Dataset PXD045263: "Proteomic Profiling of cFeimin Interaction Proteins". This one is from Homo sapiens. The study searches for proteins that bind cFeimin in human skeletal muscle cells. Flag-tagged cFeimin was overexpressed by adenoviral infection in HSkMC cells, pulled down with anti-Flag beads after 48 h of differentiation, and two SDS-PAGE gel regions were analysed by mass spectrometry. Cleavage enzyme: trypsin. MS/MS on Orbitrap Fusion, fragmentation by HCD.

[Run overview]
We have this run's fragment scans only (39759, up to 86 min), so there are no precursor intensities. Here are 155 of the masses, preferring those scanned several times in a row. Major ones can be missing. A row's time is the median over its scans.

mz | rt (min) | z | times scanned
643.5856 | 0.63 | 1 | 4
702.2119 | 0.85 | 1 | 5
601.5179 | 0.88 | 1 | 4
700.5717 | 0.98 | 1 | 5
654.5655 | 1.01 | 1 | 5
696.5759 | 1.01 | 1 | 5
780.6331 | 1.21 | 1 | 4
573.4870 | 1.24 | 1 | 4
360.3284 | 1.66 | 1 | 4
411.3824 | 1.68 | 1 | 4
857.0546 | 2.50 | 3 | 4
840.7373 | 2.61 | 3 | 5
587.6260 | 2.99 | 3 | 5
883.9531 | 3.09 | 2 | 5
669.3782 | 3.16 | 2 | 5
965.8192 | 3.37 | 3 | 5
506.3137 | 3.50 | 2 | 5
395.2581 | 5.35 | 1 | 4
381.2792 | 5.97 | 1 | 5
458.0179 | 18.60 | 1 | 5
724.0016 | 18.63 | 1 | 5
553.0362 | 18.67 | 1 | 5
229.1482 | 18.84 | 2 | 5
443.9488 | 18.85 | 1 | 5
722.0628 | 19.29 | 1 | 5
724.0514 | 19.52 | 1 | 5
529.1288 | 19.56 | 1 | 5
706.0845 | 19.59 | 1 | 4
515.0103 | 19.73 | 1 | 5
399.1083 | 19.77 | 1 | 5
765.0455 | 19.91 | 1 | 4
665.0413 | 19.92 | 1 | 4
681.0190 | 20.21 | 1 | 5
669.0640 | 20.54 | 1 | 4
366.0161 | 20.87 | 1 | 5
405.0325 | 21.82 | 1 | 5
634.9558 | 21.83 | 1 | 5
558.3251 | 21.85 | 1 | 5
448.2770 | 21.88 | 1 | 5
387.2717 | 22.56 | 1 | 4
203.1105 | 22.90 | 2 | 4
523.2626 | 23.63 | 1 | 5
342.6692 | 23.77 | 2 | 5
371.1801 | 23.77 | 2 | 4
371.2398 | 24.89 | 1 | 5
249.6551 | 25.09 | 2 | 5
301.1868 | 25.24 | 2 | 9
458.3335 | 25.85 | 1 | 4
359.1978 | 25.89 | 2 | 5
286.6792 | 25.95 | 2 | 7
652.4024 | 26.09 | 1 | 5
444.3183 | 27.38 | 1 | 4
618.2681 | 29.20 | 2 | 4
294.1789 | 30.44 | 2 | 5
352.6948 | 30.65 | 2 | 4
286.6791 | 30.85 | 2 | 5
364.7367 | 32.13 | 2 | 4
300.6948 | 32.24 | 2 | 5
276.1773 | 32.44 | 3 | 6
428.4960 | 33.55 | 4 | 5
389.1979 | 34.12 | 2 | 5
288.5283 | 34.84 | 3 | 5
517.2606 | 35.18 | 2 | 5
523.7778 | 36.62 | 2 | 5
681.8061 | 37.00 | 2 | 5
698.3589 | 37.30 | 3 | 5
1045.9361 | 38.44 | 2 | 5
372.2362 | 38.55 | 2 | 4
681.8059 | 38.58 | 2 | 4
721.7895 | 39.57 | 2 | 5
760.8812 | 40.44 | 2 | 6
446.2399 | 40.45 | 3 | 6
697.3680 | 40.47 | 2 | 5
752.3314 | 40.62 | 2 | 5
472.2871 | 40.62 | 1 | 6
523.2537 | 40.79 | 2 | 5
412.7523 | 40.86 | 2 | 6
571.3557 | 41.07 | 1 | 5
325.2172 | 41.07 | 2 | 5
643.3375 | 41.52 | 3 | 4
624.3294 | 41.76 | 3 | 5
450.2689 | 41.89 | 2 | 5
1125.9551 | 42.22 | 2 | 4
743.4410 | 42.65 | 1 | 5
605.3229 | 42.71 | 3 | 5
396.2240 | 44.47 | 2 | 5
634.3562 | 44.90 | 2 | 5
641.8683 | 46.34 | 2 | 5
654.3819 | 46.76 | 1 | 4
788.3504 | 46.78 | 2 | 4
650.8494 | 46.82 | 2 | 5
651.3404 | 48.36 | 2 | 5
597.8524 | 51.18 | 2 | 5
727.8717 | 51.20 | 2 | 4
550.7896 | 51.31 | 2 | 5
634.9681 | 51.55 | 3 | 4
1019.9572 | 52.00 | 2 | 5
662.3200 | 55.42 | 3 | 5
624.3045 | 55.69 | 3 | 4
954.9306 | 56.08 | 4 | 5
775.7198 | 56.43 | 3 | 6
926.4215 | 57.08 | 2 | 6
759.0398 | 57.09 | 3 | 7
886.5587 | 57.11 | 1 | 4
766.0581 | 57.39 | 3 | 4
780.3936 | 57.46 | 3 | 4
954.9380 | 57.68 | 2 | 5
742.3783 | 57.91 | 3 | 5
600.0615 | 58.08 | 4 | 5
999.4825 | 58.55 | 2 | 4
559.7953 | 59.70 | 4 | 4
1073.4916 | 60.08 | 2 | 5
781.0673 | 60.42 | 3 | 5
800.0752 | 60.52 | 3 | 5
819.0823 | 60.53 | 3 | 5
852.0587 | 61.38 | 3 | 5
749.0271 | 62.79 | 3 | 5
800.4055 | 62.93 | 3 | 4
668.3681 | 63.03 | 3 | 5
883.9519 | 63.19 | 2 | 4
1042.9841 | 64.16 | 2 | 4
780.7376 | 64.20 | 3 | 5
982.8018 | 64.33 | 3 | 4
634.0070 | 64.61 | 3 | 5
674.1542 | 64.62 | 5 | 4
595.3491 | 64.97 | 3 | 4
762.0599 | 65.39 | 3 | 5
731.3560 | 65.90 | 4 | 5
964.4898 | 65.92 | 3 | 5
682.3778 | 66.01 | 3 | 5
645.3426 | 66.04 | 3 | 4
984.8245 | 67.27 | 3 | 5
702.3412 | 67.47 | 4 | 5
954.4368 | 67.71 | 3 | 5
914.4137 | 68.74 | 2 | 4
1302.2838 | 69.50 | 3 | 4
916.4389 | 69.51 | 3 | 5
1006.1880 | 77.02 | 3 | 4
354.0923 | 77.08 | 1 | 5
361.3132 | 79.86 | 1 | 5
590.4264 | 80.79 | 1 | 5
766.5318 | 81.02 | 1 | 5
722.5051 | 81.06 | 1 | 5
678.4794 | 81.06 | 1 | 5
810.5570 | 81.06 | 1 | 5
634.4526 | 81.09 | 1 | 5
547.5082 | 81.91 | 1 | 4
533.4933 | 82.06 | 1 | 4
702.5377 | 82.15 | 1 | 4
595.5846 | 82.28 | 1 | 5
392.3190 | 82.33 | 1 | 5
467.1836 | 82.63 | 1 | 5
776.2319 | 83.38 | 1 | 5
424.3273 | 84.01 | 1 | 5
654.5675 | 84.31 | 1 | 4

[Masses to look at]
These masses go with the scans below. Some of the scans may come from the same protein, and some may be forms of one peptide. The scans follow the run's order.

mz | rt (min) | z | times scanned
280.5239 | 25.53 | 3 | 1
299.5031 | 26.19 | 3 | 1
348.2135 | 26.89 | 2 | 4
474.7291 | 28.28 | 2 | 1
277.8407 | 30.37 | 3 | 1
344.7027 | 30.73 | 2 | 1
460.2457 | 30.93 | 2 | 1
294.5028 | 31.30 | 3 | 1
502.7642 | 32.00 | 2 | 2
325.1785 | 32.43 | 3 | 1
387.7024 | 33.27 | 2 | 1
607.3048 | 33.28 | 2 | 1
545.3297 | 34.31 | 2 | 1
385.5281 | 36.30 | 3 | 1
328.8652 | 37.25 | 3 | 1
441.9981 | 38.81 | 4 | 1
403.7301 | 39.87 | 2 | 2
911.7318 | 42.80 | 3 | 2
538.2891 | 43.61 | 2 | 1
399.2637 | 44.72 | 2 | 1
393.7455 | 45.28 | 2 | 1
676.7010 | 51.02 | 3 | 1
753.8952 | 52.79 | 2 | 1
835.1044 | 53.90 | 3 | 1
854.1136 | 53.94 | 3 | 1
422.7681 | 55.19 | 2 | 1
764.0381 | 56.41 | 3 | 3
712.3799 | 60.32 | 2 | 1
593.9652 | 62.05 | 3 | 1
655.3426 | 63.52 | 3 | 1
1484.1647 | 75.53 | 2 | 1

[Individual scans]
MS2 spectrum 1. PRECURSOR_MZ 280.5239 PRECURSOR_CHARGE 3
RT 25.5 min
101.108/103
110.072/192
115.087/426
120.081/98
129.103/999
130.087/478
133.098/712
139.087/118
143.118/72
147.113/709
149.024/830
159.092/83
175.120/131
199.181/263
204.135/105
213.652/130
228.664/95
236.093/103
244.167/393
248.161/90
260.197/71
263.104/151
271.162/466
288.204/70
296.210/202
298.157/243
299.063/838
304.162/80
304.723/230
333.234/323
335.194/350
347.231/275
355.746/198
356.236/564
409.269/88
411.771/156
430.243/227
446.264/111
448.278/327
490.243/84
Proposed peptide: LRRPIGK - high
Fragment assignments:
101.108  imm. K
129.103  y1-H2O
130.087  y1-NH3
147.113  y1
204.135  y2
213.652  b3²⁺
347.231  b6²⁺
409.269  b3-NH3

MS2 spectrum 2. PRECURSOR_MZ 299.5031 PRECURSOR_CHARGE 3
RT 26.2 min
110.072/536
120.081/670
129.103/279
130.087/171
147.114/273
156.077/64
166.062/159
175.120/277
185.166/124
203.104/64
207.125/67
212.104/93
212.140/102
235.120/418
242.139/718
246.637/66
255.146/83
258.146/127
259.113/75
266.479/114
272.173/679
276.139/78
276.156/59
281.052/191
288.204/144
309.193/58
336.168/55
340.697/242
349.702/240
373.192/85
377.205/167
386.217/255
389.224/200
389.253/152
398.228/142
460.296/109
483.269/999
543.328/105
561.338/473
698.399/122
Proposed peptide: TPHTATLR - very high
Fragment assignments:
110.072  imm. H
175.120  y1
288.204  y2
336.168  b3
340.697  y6-H2O²⁺
349.702  y6²⁺
389.224  y7-H2O²⁺
389.253  y3
398.228  y7²⁺
543.328  y5-H2O
561.338  y5
698.399  y6

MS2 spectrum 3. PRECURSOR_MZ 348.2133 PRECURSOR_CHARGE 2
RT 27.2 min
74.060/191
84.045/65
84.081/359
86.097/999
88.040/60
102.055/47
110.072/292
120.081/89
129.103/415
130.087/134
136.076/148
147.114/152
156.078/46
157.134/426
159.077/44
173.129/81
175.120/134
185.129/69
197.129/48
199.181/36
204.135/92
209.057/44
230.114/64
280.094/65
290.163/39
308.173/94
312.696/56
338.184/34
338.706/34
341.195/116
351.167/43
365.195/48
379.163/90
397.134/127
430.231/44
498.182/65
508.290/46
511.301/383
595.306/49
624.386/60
Proposed peptide: ALGLHGK - very high
Fragment assignments:
84.081  imm. K-NH3
86.097  imm. L/I
110.072  imm. H
129.103  y1-H2O
130.087  y1-NH3
147.114  y1
157.134  a2
185.129  b2
204.135  y2
308.173  int(GLH)
312.696  y6²⁺
341.195  y3
365.195  int(GLHG)
511.301  y5
624.386  y6

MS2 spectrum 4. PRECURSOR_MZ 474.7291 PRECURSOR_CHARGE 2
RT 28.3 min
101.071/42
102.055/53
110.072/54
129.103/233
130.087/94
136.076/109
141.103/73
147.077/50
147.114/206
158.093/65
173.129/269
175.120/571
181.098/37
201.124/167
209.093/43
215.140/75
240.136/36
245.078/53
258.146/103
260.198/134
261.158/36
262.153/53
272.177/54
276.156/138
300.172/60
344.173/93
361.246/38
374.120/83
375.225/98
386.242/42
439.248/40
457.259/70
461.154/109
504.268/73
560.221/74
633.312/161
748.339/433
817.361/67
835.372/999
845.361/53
Proposed peptide: DISEEDIK - high; alternatively IDSEEDIK - very low
Fragment assignments (best match):
102.055  imm. E
129.103  y1-H2O
130.087  y1-NH3
147.114  y1
201.124  a2
260.198  y2
375.225  y3
504.268  y4
633.312  y5

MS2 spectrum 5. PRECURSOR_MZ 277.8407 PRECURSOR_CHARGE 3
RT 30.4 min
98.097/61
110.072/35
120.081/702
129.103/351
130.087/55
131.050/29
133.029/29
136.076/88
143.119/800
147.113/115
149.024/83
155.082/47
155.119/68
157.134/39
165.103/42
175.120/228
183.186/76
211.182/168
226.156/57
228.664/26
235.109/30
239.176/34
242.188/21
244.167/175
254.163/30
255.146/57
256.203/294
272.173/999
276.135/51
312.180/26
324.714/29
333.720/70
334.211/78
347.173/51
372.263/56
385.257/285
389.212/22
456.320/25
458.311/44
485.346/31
Proposed peptide: FQALKPK - very high
Fragment assignments:
120.081  imm. F
129.103  y1-H2O
130.087  y1-NH3
147.113  y1
226.156  y2-H2O
244.167  y2
276.135  b2
334.211  y6-NH3²⁺
347.173  b3
372.263  y3
485.346  y4

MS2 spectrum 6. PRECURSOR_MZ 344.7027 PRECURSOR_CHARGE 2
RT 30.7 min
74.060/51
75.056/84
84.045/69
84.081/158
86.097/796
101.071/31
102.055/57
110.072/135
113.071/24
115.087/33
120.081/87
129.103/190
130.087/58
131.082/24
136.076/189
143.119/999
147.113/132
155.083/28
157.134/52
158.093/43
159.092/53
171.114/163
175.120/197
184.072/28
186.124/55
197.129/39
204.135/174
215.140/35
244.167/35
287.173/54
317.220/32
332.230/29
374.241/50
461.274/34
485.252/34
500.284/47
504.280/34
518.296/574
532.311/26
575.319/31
Proposed peptide: KGEGLGK - low; alternatively TVNLGGK - very low
Fragment assignments (best match):
84.045  imm. E-H2O
84.081  imm. K-NH3
86.097  imm. L/I
102.055  imm. E
129.103  y1-H2O
130.087  y1-NH3
147.113  y1
186.124  b2
204.135  y2
287.173  a3
317.220  y3
374.241  y4

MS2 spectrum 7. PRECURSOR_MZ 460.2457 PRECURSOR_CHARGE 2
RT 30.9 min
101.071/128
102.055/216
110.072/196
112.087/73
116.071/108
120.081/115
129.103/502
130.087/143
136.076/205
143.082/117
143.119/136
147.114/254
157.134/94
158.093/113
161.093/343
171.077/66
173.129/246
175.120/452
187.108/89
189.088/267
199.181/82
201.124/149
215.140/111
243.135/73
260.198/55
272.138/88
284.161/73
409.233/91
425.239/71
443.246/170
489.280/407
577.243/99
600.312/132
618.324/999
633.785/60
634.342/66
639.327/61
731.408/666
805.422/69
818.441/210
Proposed peptide: TSIETNVR - very high
Fragment assignments:
102.055  imm. E
112.087  imm. R-NH3
158.093  y1-NH3
161.093  a2
171.077  b2-H2O
173.129  int(SI-CO)
175.120  y1
189.088  b2
201.124  int(SI)
215.140  int(IE-CO)
243.135  int(IE)
284.161  b3-H2O
489.280  y4
600.312  y5-H2O
618.324  y5
731.408  y6
818.441  y7

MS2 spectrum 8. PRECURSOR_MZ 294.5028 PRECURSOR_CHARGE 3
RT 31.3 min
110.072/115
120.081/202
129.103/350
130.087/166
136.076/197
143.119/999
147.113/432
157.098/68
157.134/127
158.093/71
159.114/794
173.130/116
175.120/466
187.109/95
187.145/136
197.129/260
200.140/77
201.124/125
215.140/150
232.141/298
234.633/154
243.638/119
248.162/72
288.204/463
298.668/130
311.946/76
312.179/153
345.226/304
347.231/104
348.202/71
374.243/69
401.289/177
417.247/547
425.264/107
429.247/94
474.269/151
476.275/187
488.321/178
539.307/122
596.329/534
Proposed peptide: SVVGNLHR - very high
Fragment assignments:
110.072  imm. H
158.093  y1-NH3
159.114  a2
175.120  y1
187.109  b2
298.668  y5²⁺
312.179  y2
348.202  y6²⁺
425.264  y3
539.307  y4
596.329  y5

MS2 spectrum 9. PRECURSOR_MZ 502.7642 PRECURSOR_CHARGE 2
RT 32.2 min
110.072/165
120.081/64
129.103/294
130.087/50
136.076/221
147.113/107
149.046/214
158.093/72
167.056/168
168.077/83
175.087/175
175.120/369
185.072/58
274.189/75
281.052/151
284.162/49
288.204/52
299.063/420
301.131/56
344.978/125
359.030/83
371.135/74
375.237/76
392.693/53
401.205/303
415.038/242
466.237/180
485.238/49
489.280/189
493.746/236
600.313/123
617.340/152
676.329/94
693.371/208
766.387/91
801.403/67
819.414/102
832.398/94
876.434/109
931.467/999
Proposed peptide: KGW[Oxidation]QNSIR - high
Fragment assignments:
158.093  y1-NH3
175.120  y1
288.204  y2
375.237  y3
401.205  y6-H2O²⁺
489.280  y4
600.313  y5-NH3
617.340  y5
801.403  y6-H2O
819.414  y6
876.434  y7

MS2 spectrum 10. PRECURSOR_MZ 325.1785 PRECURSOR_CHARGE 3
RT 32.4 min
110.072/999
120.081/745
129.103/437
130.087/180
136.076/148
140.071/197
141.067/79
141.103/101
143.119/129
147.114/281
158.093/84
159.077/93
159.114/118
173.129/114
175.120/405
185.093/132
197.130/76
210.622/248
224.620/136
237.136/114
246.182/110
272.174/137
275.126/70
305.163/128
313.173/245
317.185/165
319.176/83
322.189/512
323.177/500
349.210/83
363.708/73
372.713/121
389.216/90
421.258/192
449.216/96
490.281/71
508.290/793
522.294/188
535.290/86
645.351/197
Proposed peptide: QTVHSVFR - very high
Fragment assignments:
110.072  imm. H
120.081  imm. F
158.093  y1-NH3
175.120  y1
224.620  b4-H2O²⁺
237.136  int(VH)
305.163  y2-NH3
319.176  p-H2O³⁺
322.189  y2
323.177  y5²⁺
363.708  y6-H2O²⁺
372.713  y6²⁺
421.258  y3
449.216  b4-NH3
490.281  y4-H2O
508.290  y4
645.351  y5

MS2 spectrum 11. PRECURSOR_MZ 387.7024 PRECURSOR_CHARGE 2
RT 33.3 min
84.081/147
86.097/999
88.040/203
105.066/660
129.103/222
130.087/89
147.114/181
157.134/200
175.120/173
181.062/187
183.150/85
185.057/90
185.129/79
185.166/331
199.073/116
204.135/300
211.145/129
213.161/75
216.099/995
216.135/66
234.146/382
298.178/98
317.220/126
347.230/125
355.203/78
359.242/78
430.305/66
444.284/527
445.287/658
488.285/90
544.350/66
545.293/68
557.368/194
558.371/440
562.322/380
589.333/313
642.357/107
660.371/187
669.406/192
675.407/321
Proposed peptide: SQDPSLK - high
Fragment assignments:
84.081  imm. K-NH3
86.097  imm. L/I
88.040  imm. D
129.103  y1-H2O
130.087  y1-NH3
147.114  y1
199.073  b2-NH3
216.099  b2
298.178  int(PSL)
347.230  y3
444.284  y4

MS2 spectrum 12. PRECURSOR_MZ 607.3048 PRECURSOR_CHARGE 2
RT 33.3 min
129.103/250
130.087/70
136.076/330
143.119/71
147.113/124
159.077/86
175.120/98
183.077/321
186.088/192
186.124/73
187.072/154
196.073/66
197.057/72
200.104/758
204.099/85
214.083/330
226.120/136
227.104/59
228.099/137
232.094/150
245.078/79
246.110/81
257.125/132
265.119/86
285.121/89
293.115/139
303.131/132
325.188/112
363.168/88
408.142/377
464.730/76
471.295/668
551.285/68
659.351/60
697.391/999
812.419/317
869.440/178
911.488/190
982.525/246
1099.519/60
Proposed peptide: [Carbamidomethyl]-SSAVDPEPQVK - moderate
Fragment assignments:
129.103  y1-H2O
130.087  y1-NH3
147.113  y1
159.077  int(SA)
204.099  a2
214.083  b2-H2O
226.120  int(PQ)
227.104  int(PE)
232.094  b2
285.121  b3-H2O
303.131  b3
325.188  int(PQV)
471.295  y4
551.285  int(PEPQV)
697.391  y6
812.419  y7
911.488  y8
982.525  y9

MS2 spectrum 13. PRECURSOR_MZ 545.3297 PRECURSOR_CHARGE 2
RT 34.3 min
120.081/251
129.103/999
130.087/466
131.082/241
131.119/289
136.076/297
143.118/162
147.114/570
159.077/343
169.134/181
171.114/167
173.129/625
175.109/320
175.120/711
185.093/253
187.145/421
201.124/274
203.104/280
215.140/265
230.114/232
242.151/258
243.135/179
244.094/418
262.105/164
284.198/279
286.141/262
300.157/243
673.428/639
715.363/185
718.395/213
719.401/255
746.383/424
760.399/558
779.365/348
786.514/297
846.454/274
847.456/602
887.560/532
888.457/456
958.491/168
Proposed peptide: TTTIAVEVKK - high
Fragment assignments:
129.103  y1-H2O
130.087  y1-NH3
147.114  y1
175.109  a2
185.093  b2-H2O
203.104  b2
284.198  int(IAV)
286.141  b3-H2O
300.157  int(AVE)
673.428  y6
786.514  y7
887.560  y8

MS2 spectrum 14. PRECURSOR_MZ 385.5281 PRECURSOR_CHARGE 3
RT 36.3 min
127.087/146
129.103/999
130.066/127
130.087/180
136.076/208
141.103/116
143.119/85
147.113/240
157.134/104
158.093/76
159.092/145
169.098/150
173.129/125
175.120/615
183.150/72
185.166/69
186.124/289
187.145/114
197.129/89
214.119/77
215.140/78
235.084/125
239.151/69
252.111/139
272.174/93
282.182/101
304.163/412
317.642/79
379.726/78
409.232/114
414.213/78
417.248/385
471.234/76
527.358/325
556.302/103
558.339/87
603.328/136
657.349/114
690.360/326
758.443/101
Proposed peptide: NVNHSWIER - very high
Fragment assignments:
158.093  y1-NH3
159.092  imm. W
175.120  y1
186.124  a2
214.119  b2
304.163  y2
414.213  y6²⁺
417.248  y3
471.234  y7²⁺
603.328  y4
690.360  y5

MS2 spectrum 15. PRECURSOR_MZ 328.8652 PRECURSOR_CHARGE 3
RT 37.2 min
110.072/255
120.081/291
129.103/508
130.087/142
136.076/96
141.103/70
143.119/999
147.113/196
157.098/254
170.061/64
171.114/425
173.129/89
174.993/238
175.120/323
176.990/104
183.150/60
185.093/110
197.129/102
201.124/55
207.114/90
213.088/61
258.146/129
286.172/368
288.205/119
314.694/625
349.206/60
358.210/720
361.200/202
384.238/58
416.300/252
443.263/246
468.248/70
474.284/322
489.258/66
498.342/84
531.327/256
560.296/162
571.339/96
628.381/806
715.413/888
Proposed peptide: VGISPDKLR - very high
Fragment assignments:
129.103  a2
143.119  int(GI-CO)
157.098  b2
171.114  int(GI)
173.129  int(IS-CO)
175.120  y1
185.093  int(SP)
201.124  int(IS)
213.088  int(PD)
258.146  int(GIS)
288.205  y2
314.694  y5²⁺
349.206  y6-H2O²⁺
358.210  y6²⁺
416.300  y3
443.263  y8²⁺
531.327  y4
628.381  y5
715.413  y6

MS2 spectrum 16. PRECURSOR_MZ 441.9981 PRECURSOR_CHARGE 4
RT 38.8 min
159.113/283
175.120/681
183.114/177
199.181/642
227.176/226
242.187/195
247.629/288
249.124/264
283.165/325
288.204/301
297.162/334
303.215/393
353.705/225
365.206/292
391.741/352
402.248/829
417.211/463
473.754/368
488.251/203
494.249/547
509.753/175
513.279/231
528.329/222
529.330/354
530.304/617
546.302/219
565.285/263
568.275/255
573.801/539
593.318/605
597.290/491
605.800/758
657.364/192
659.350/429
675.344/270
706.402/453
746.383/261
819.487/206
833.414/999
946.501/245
Proposed peptide: ARHEVLLISAEQDKR - very high
Fragment assignments:
175.120  y1
199.181  int(LL-CO)
227.176  int(LL)
247.629  b4²⁺
297.162  b5²⁺
303.215  y2
353.705  b6²⁺
365.206  b3
417.211  y7²⁺
473.754  y8²⁺
494.249  b4
513.279  y13³⁺
546.302  y4
593.318  b5
675.344  y5
706.402  b6
746.383  y6
819.487  b7
833.414  y7
946.501  y8

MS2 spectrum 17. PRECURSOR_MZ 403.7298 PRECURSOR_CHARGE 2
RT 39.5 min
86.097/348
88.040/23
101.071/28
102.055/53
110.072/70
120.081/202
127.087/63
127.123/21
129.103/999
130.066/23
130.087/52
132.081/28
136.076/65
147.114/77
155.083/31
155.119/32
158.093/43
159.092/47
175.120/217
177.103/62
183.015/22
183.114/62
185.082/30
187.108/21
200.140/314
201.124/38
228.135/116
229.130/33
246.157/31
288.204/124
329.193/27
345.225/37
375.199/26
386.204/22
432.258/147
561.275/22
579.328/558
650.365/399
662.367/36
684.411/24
Proposed peptide: QVFTVGR - low
Fragment assignments:
101.071  a1
120.081  imm. F
158.093  y1-NH3
175.120  y1
200.140  a2
228.135  b2
432.258  y4
579.328  y5

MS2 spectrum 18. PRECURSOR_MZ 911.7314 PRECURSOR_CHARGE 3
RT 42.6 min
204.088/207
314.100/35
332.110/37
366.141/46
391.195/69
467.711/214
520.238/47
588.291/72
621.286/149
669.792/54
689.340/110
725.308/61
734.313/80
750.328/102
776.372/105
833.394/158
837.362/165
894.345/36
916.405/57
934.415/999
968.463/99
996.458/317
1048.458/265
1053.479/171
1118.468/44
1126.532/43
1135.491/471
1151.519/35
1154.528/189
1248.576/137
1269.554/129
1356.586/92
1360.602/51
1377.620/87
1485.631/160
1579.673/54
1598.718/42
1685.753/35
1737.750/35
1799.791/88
Proposed peptide: RGPNYTSGYGTN[Deamidated]SELSNPSETESER - very high
Fragment assignments:
314.100  int(N[Deamidated]SE-H2O)
332.110  int(N[Deamidated]SE)
391.195  y3
467.711  y8²⁺
520.238  y4
588.291  b5
621.286  y5
669.792  b13-H2O²⁺
689.340  b6
734.313  b14-H2O²⁺
750.328  y6
776.372  b7
833.394  b8
837.362  y7
916.405  y8-H2O
934.415  y8
968.463  a9
996.458  b9
1048.458  y9
1053.479  b10
1118.468  y10-NH3
1126.532  a11
1135.491  y10
1154.528  b11
1248.576  y11
1269.554  b12
1356.586  b13
1360.602  y12-NH3
1377.620  y12
1485.631  b14
1579.673  y14
1598.718  b15
1685.753  b16
1737.750  y16
1799.791  b17

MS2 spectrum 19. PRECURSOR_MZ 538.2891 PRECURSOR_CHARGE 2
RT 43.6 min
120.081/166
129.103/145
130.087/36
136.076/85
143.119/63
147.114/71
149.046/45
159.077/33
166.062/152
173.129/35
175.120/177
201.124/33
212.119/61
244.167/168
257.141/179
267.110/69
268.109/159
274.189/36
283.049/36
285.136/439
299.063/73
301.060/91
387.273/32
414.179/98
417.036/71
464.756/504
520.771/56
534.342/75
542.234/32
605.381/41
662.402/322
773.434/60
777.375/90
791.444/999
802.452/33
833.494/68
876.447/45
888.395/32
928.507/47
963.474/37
Proposed peptide: FHEQFIVR - very high
Fragment assignments:
120.081  imm. F
175.120  y1
257.141  a2
267.110  int(HE)
274.189  y2
285.136  b2
387.273  y3
414.179  b3
464.756  y7²⁺
534.342  y4
542.234  b4
662.402  y5
773.434  y6-H2O
791.444  y6
928.507  y7

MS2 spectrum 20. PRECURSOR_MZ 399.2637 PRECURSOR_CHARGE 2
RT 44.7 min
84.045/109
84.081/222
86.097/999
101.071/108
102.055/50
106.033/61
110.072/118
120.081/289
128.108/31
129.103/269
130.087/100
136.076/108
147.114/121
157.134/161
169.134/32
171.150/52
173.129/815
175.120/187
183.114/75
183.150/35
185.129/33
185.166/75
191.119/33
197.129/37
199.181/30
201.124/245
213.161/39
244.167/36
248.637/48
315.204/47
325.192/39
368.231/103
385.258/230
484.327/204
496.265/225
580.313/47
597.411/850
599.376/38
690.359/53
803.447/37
Proposed peptide: TVLVPLR - moderate; alternatively TLVVPLR - very low
Fragment assignments (best match):
86.097  imm. L/I
169.134  int(VP-CO)
173.129  a2
175.120  y1
183.114  b2-H2O
185.166  int(VL-CO)
197.129  int(VP)
201.124  b2
213.161  int(VL)
368.231  y3-NH3
385.258  y3
484.327  y4
597.411  y5

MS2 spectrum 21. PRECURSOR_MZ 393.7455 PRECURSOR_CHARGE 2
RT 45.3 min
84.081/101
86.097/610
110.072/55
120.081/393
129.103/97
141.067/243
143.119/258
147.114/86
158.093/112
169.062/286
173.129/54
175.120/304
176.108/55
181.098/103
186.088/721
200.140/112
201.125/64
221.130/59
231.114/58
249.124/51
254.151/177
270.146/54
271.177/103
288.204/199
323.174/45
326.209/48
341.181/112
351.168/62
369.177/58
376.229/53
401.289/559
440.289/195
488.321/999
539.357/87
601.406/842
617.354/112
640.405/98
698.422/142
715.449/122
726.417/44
Proposed peptide: ANLSLLR - high
Fragment assignments:
86.097  imm. L/I
158.093  a2
169.062  b2-NH3
173.129  int(LS-CO)
175.120  y1
186.088  b2
201.125  int(LS)
271.177  a3
288.204  y2
369.177  b4-NH3
401.289  y3
488.321  y4
601.406  y5
698.422  y6-NH3
715.449  y6

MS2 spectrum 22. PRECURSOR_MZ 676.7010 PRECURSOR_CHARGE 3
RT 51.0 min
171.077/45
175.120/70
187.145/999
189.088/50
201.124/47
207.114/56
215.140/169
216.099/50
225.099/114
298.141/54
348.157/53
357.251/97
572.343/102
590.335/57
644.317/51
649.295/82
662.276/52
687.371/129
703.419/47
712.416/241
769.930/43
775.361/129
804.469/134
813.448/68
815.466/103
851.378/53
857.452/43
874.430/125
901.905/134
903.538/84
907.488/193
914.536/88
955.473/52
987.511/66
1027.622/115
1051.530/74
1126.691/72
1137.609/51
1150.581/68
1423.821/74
Proposed peptide: TISTSDPAEVLVKN[Deamidated]SQPIK - very high
Fragment assignments:
171.077  int(ST-H2O)
187.145  a2
189.088  int(ST)
201.124  int(IS)
215.140  b2
216.099  int(SQ)
298.141  int(PAE)
357.251  y3
572.343  y5
687.371  y6
712.416  y13²⁺
769.930  y14²⁺
813.448  y15²⁺
815.466  y7
907.488  y17²⁺
914.536  y8
1027.622  y9
1126.691  y10
1423.821  y13

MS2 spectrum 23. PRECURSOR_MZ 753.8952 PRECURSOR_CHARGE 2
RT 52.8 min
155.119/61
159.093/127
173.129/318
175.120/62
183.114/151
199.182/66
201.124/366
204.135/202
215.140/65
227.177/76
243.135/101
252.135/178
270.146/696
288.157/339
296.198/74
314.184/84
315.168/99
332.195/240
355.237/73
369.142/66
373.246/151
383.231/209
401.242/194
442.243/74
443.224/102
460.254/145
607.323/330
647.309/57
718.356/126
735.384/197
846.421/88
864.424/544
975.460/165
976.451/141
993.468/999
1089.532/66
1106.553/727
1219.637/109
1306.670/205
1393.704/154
Proposed peptide: ISSLLEEQFQQGK - very high
Fragment assignments:
173.129  a2
183.114  b2-H2O
199.182  int(LL-CO)
201.124  b2
204.135  y2
215.140  int(LE-CO)
227.177  int(LL)
243.135  int(LE)
270.146  b3-H2O
288.157  b3
314.184  y3-H2O
315.168  y3-NH3
332.195  y3
373.246  a4
383.231  b4-H2O
401.242  b4
442.243  y4-H2O
443.224  y4-NH3
460.254  y4
607.323  y5
718.356  y6-NH3
735.384  y6
846.421  y7-H2O
864.424  y7
975.460  y8-H2O
976.451  y8-NH3
993.468  y8
1089.532  y9-NH3
1106.553  y9
1219.637  y10
1306.670  y11
1393.704  y12

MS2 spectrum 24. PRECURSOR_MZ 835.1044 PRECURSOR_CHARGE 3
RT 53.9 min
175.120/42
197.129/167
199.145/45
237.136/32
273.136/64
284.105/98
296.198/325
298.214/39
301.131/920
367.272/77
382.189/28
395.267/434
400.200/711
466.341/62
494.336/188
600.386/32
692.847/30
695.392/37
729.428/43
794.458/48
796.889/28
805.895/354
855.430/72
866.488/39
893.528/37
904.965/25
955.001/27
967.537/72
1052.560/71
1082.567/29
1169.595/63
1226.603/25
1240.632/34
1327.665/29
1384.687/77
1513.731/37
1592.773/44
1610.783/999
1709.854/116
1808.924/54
Proposed peptide: YHVPVVVVPEGSASDTHEQAILR - very high
Fragment assignments:
175.120  y1
197.129  int(VP)
199.145  int(VV)
237.136  int(HV)
273.136  a2
296.198  int(VPV)
298.214  int(VVV)
301.131  b2
382.189  b3-H2O
395.267  int(VPVV)
400.200  b3
494.336  int(PVVVV)
600.386  y5
692.847  y13²⁺
695.392  b6
729.428  y6
794.458  b7
796.889  y15-H2O²⁺
805.895  y15²⁺
855.430  y16²⁺
866.488  y7
893.528  b8
904.965  y17²⁺
967.537  y8
1052.560  y20²⁺
1082.567  y9
1169.595  y10
1240.632  y11
1327.665  y12
1384.687  y13
1513.731  y14
1592.773  y15-H2O
1610.783  y15
1709.854  y16
1808.924  y17

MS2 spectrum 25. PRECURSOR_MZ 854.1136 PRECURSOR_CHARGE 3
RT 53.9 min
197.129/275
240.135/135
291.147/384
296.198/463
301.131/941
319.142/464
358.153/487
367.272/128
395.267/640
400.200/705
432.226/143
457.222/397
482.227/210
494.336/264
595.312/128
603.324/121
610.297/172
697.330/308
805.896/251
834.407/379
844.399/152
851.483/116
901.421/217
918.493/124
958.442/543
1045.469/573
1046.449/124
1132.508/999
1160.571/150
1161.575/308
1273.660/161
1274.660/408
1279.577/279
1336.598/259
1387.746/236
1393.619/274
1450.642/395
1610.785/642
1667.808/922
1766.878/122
Proposed peptide: YH[Carbamidomethyl]VPVVVVPEGSASDTHEQAILR - very low; alternatively [Carbamidomethyl]-YHVPVVVVPEGSASDTHEQAILR - very low
Fragment assignments (best match):
358.153  b2
457.222  b3
805.896  y15²⁺
851.483  b7
1610.785  y15

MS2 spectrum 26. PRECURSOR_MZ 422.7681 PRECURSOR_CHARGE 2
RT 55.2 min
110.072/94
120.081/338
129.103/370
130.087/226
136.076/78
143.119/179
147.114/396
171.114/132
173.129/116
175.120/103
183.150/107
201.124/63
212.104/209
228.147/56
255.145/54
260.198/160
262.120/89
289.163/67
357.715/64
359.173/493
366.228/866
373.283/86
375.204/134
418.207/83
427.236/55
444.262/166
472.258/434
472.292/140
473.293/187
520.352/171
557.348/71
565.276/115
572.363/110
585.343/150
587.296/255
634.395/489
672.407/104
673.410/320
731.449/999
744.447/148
Proposed peptide: IPNFILK - very high
Fragment assignments:
120.081  imm. F
129.103  y1-H2O
130.087  y1-NH3
147.114  y1
183.150  a2
212.104  int(PN)
260.198  y2
262.120  int(NF)
357.715  y6-NH3²⁺
359.173  int(PNF)
366.228  y6²⁺
373.283  y3
375.204  int(NFI)
444.262  a4
472.258  b4
520.352  y4
557.348  a5
585.343  b5
634.395  y5
731.449  y6

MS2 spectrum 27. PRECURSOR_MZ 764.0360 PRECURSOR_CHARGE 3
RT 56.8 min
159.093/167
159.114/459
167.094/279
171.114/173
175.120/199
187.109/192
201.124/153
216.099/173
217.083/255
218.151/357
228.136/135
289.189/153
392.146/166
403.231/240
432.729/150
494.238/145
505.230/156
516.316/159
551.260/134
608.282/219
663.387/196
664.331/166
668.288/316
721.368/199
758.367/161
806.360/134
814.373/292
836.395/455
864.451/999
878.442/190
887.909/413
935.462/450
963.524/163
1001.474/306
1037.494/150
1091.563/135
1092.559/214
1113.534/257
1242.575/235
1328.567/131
Proposed peptide: LDQHGHNLTPEEQQM[Oxidation]LQQK - low
Fragment assignments:
201.124  a2
403.231  y3
494.238  b4
516.316  y4
551.260  b5
758.367  p-NH3³⁺
814.373  b14²⁺
887.909  b15²⁺
1113.534  b10
1242.575  b11

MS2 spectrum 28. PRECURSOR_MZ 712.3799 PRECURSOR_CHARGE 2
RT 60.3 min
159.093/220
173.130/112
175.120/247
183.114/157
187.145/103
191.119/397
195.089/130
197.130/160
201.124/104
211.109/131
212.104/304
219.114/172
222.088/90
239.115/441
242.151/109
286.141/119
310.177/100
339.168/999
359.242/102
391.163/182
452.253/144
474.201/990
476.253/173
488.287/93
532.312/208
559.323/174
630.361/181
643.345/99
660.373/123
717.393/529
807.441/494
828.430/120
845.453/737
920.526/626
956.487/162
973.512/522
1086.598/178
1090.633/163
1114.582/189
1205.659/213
Proposed peptide: AFDGIIFQGQSLK - very high
Fragment assignments:
191.119  a2
219.114  b2
286.141  int(DGI)
391.163  b4
452.253  y8-NH3²⁺
532.312  y5
643.345  y6-NH3
660.373  y6
807.441  y7
920.526  y8
1090.633  y10
1205.659  y11

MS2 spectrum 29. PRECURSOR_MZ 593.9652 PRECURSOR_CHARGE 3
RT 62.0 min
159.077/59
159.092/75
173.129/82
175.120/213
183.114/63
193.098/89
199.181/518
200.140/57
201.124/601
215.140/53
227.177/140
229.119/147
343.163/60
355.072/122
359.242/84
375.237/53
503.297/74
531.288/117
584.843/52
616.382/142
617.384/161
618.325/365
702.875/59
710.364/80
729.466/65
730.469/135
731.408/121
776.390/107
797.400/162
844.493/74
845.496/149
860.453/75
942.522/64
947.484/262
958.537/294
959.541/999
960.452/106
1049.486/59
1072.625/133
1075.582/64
Proposed peptide: DLM[Oxidation]TDLKSEISGDLAR - very high
Fragment assignments:
175.120  y1
201.124  a2
229.119  b2
359.242  y3
531.288  y5
618.325  y6
702.875  y13²⁺
731.408  y7
776.390  y14²⁺
860.453  y8
947.484  y9
1049.486  b9
1075.582  y10
Apparently also in the isolation window: IINDLLQSLR/2 at m/z 592.85, with b2 227.177, y3 375.237, y4 503.297, y5 616.382, y6 729.466, y7 844.493, y8 958.537

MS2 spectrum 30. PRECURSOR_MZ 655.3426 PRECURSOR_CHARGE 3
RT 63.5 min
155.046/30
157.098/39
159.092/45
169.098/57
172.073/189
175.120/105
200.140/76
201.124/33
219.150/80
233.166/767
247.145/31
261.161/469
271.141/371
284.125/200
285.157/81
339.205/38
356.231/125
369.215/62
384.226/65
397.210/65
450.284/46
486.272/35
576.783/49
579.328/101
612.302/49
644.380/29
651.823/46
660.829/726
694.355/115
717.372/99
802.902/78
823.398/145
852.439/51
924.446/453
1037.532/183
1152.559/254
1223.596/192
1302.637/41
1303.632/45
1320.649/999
Proposed peptide: LFVGNLPADITEDEFKR - very high
Fragment assignments:
157.098  int(VG)
169.098  int(PA)
172.073  int(GN)
175.120  y1
219.150  int(FV-CO)
233.166  a2
247.145  int(FV)
261.161  b2
271.141  int(VGN)
284.125  int(PAD)
285.157  int(GNL)
384.226  int(VGNL)
397.210  int(LPAD)
450.284  y3
576.783  y9²⁺
579.328  y4
612.302  y10²⁺
644.380  b6
651.823  y11-H2O²⁺
660.829  y11²⁺
694.355  y5
717.372  y12²⁺
802.902  y14²⁺
823.398  y6
852.439  y15²⁺
924.446  y7
1037.532  y8
1152.559  y9
1223.596  y10
1302.637  y11-H2O
1303.632  y11-NH3
1320.649  y11

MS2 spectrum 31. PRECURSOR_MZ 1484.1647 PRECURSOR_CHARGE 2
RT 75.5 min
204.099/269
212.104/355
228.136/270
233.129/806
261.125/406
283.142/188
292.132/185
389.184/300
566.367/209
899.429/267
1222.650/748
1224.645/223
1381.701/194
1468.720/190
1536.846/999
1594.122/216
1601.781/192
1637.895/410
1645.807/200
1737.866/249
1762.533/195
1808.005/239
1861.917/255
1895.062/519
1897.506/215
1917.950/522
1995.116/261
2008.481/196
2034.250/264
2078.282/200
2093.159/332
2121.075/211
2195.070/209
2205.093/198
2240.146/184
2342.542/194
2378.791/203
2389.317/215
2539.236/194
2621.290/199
Proposed peptide: no reliable match

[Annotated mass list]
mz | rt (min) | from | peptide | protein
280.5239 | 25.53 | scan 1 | LRRPIGK | ABCD3
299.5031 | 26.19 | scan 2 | TPHTATLR | GARS1
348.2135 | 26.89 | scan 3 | ALGLHGK | ABCD3
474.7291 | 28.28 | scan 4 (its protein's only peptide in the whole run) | DISEEDIK | PEX1 (rests on one peptide)
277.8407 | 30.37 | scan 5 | FQALKPK | EHD1
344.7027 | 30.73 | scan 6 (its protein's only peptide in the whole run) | KGEGLGK (uncertain) | AGGF1, if the peptide is right (rests on one peptide)
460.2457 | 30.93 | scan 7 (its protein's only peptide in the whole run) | TSIETNVR | POU2F2 (rests on one peptide)
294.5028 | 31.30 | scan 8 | SVVGNLHR | NOP2
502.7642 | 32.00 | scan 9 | KGW[Oxidation]QNSIR | FOXK1 (or a close relative)
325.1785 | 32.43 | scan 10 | QTVHSVFR | ABCD3
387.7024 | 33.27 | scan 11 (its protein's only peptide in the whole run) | SQDPSLK | TP53BP2 (rests on one peptide)
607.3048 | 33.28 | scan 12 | [Carbamidomethyl]-SSAVDPEPQVK (uncertain) | HP1BP3, if the peptide is right
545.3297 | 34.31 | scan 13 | TTTIAVEVKK | HDLBP
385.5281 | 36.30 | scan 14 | NVNHSWIER | LARP7
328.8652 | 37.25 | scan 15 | VGISPDKLR | GARS1
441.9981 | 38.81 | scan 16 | ARHEVLLISAEQDKR | HDLBP
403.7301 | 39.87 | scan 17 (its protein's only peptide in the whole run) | QVFTVGR (uncertain) | CCDC82, if the peptide is right (rests on one peptide)
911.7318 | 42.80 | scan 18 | RGPNYTSGYGTN[Deamidated]SELSNPSETESER | FXR1
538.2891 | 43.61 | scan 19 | FHEQFIVR | FMR1
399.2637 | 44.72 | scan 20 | TVLVPLR (uncertain) | -
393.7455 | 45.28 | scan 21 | ANLSLLR | SFPQ
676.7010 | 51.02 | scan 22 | TISTSDPAEVLVKN[Deamidated]SQPIK | MTDH
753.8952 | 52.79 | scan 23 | ISSLLEEQFQQGK | RPS8
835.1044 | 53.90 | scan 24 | YHVPVVVVPEGSASDTHEQAILR | RPN2
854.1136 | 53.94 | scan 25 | YH[Carbamidomethyl]VPVVVVPEGSASDTHEQAILR (only a guess) | RPN2, if the peptide is right
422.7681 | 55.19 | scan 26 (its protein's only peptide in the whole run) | IPNFILK | FOCAD (rests on one peptide)
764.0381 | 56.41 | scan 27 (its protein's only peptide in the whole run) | LDQHGHNLTPEEQQM[Oxidation]LQQK (only a guess) | MACF1, if the peptide is right (rests on one peptide)
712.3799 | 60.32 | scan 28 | AFDGIIFQGQSLK | U2AF2
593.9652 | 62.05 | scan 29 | DLM[Oxidation]TDLKSEISGDLAR | ANXA6
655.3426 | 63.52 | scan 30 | LFVGNLPADITEDEFKR | SFPQ
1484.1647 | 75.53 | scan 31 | unlabelled | -

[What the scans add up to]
- Scans 1, 3 and 10: 3 peptides of ATP-binding cassette sub-family D member 3 (ABCD3, P28288). These scans cover residues 32-38, 247-253 and 290-297 of its 659 residues.
- Scans 2 and 15: 2 peptides of Glycine--tRNA ligase (GARS1, P41250). These scans cover residues 420-428 and 680-687 of its 739 residues.
- Scans 13 and 16: 2 peptides of Vigilin (HDLBP, Q00341). These scans cover residues 208-222 and 295-304 of its 1268 residues.
- Scans 21 and 30: 2 peptides of Splicing factor, proline- and glutamine-rich (SFPQ, P23246). These scans cover residues 280-286 and 299-315 of its 707 residues.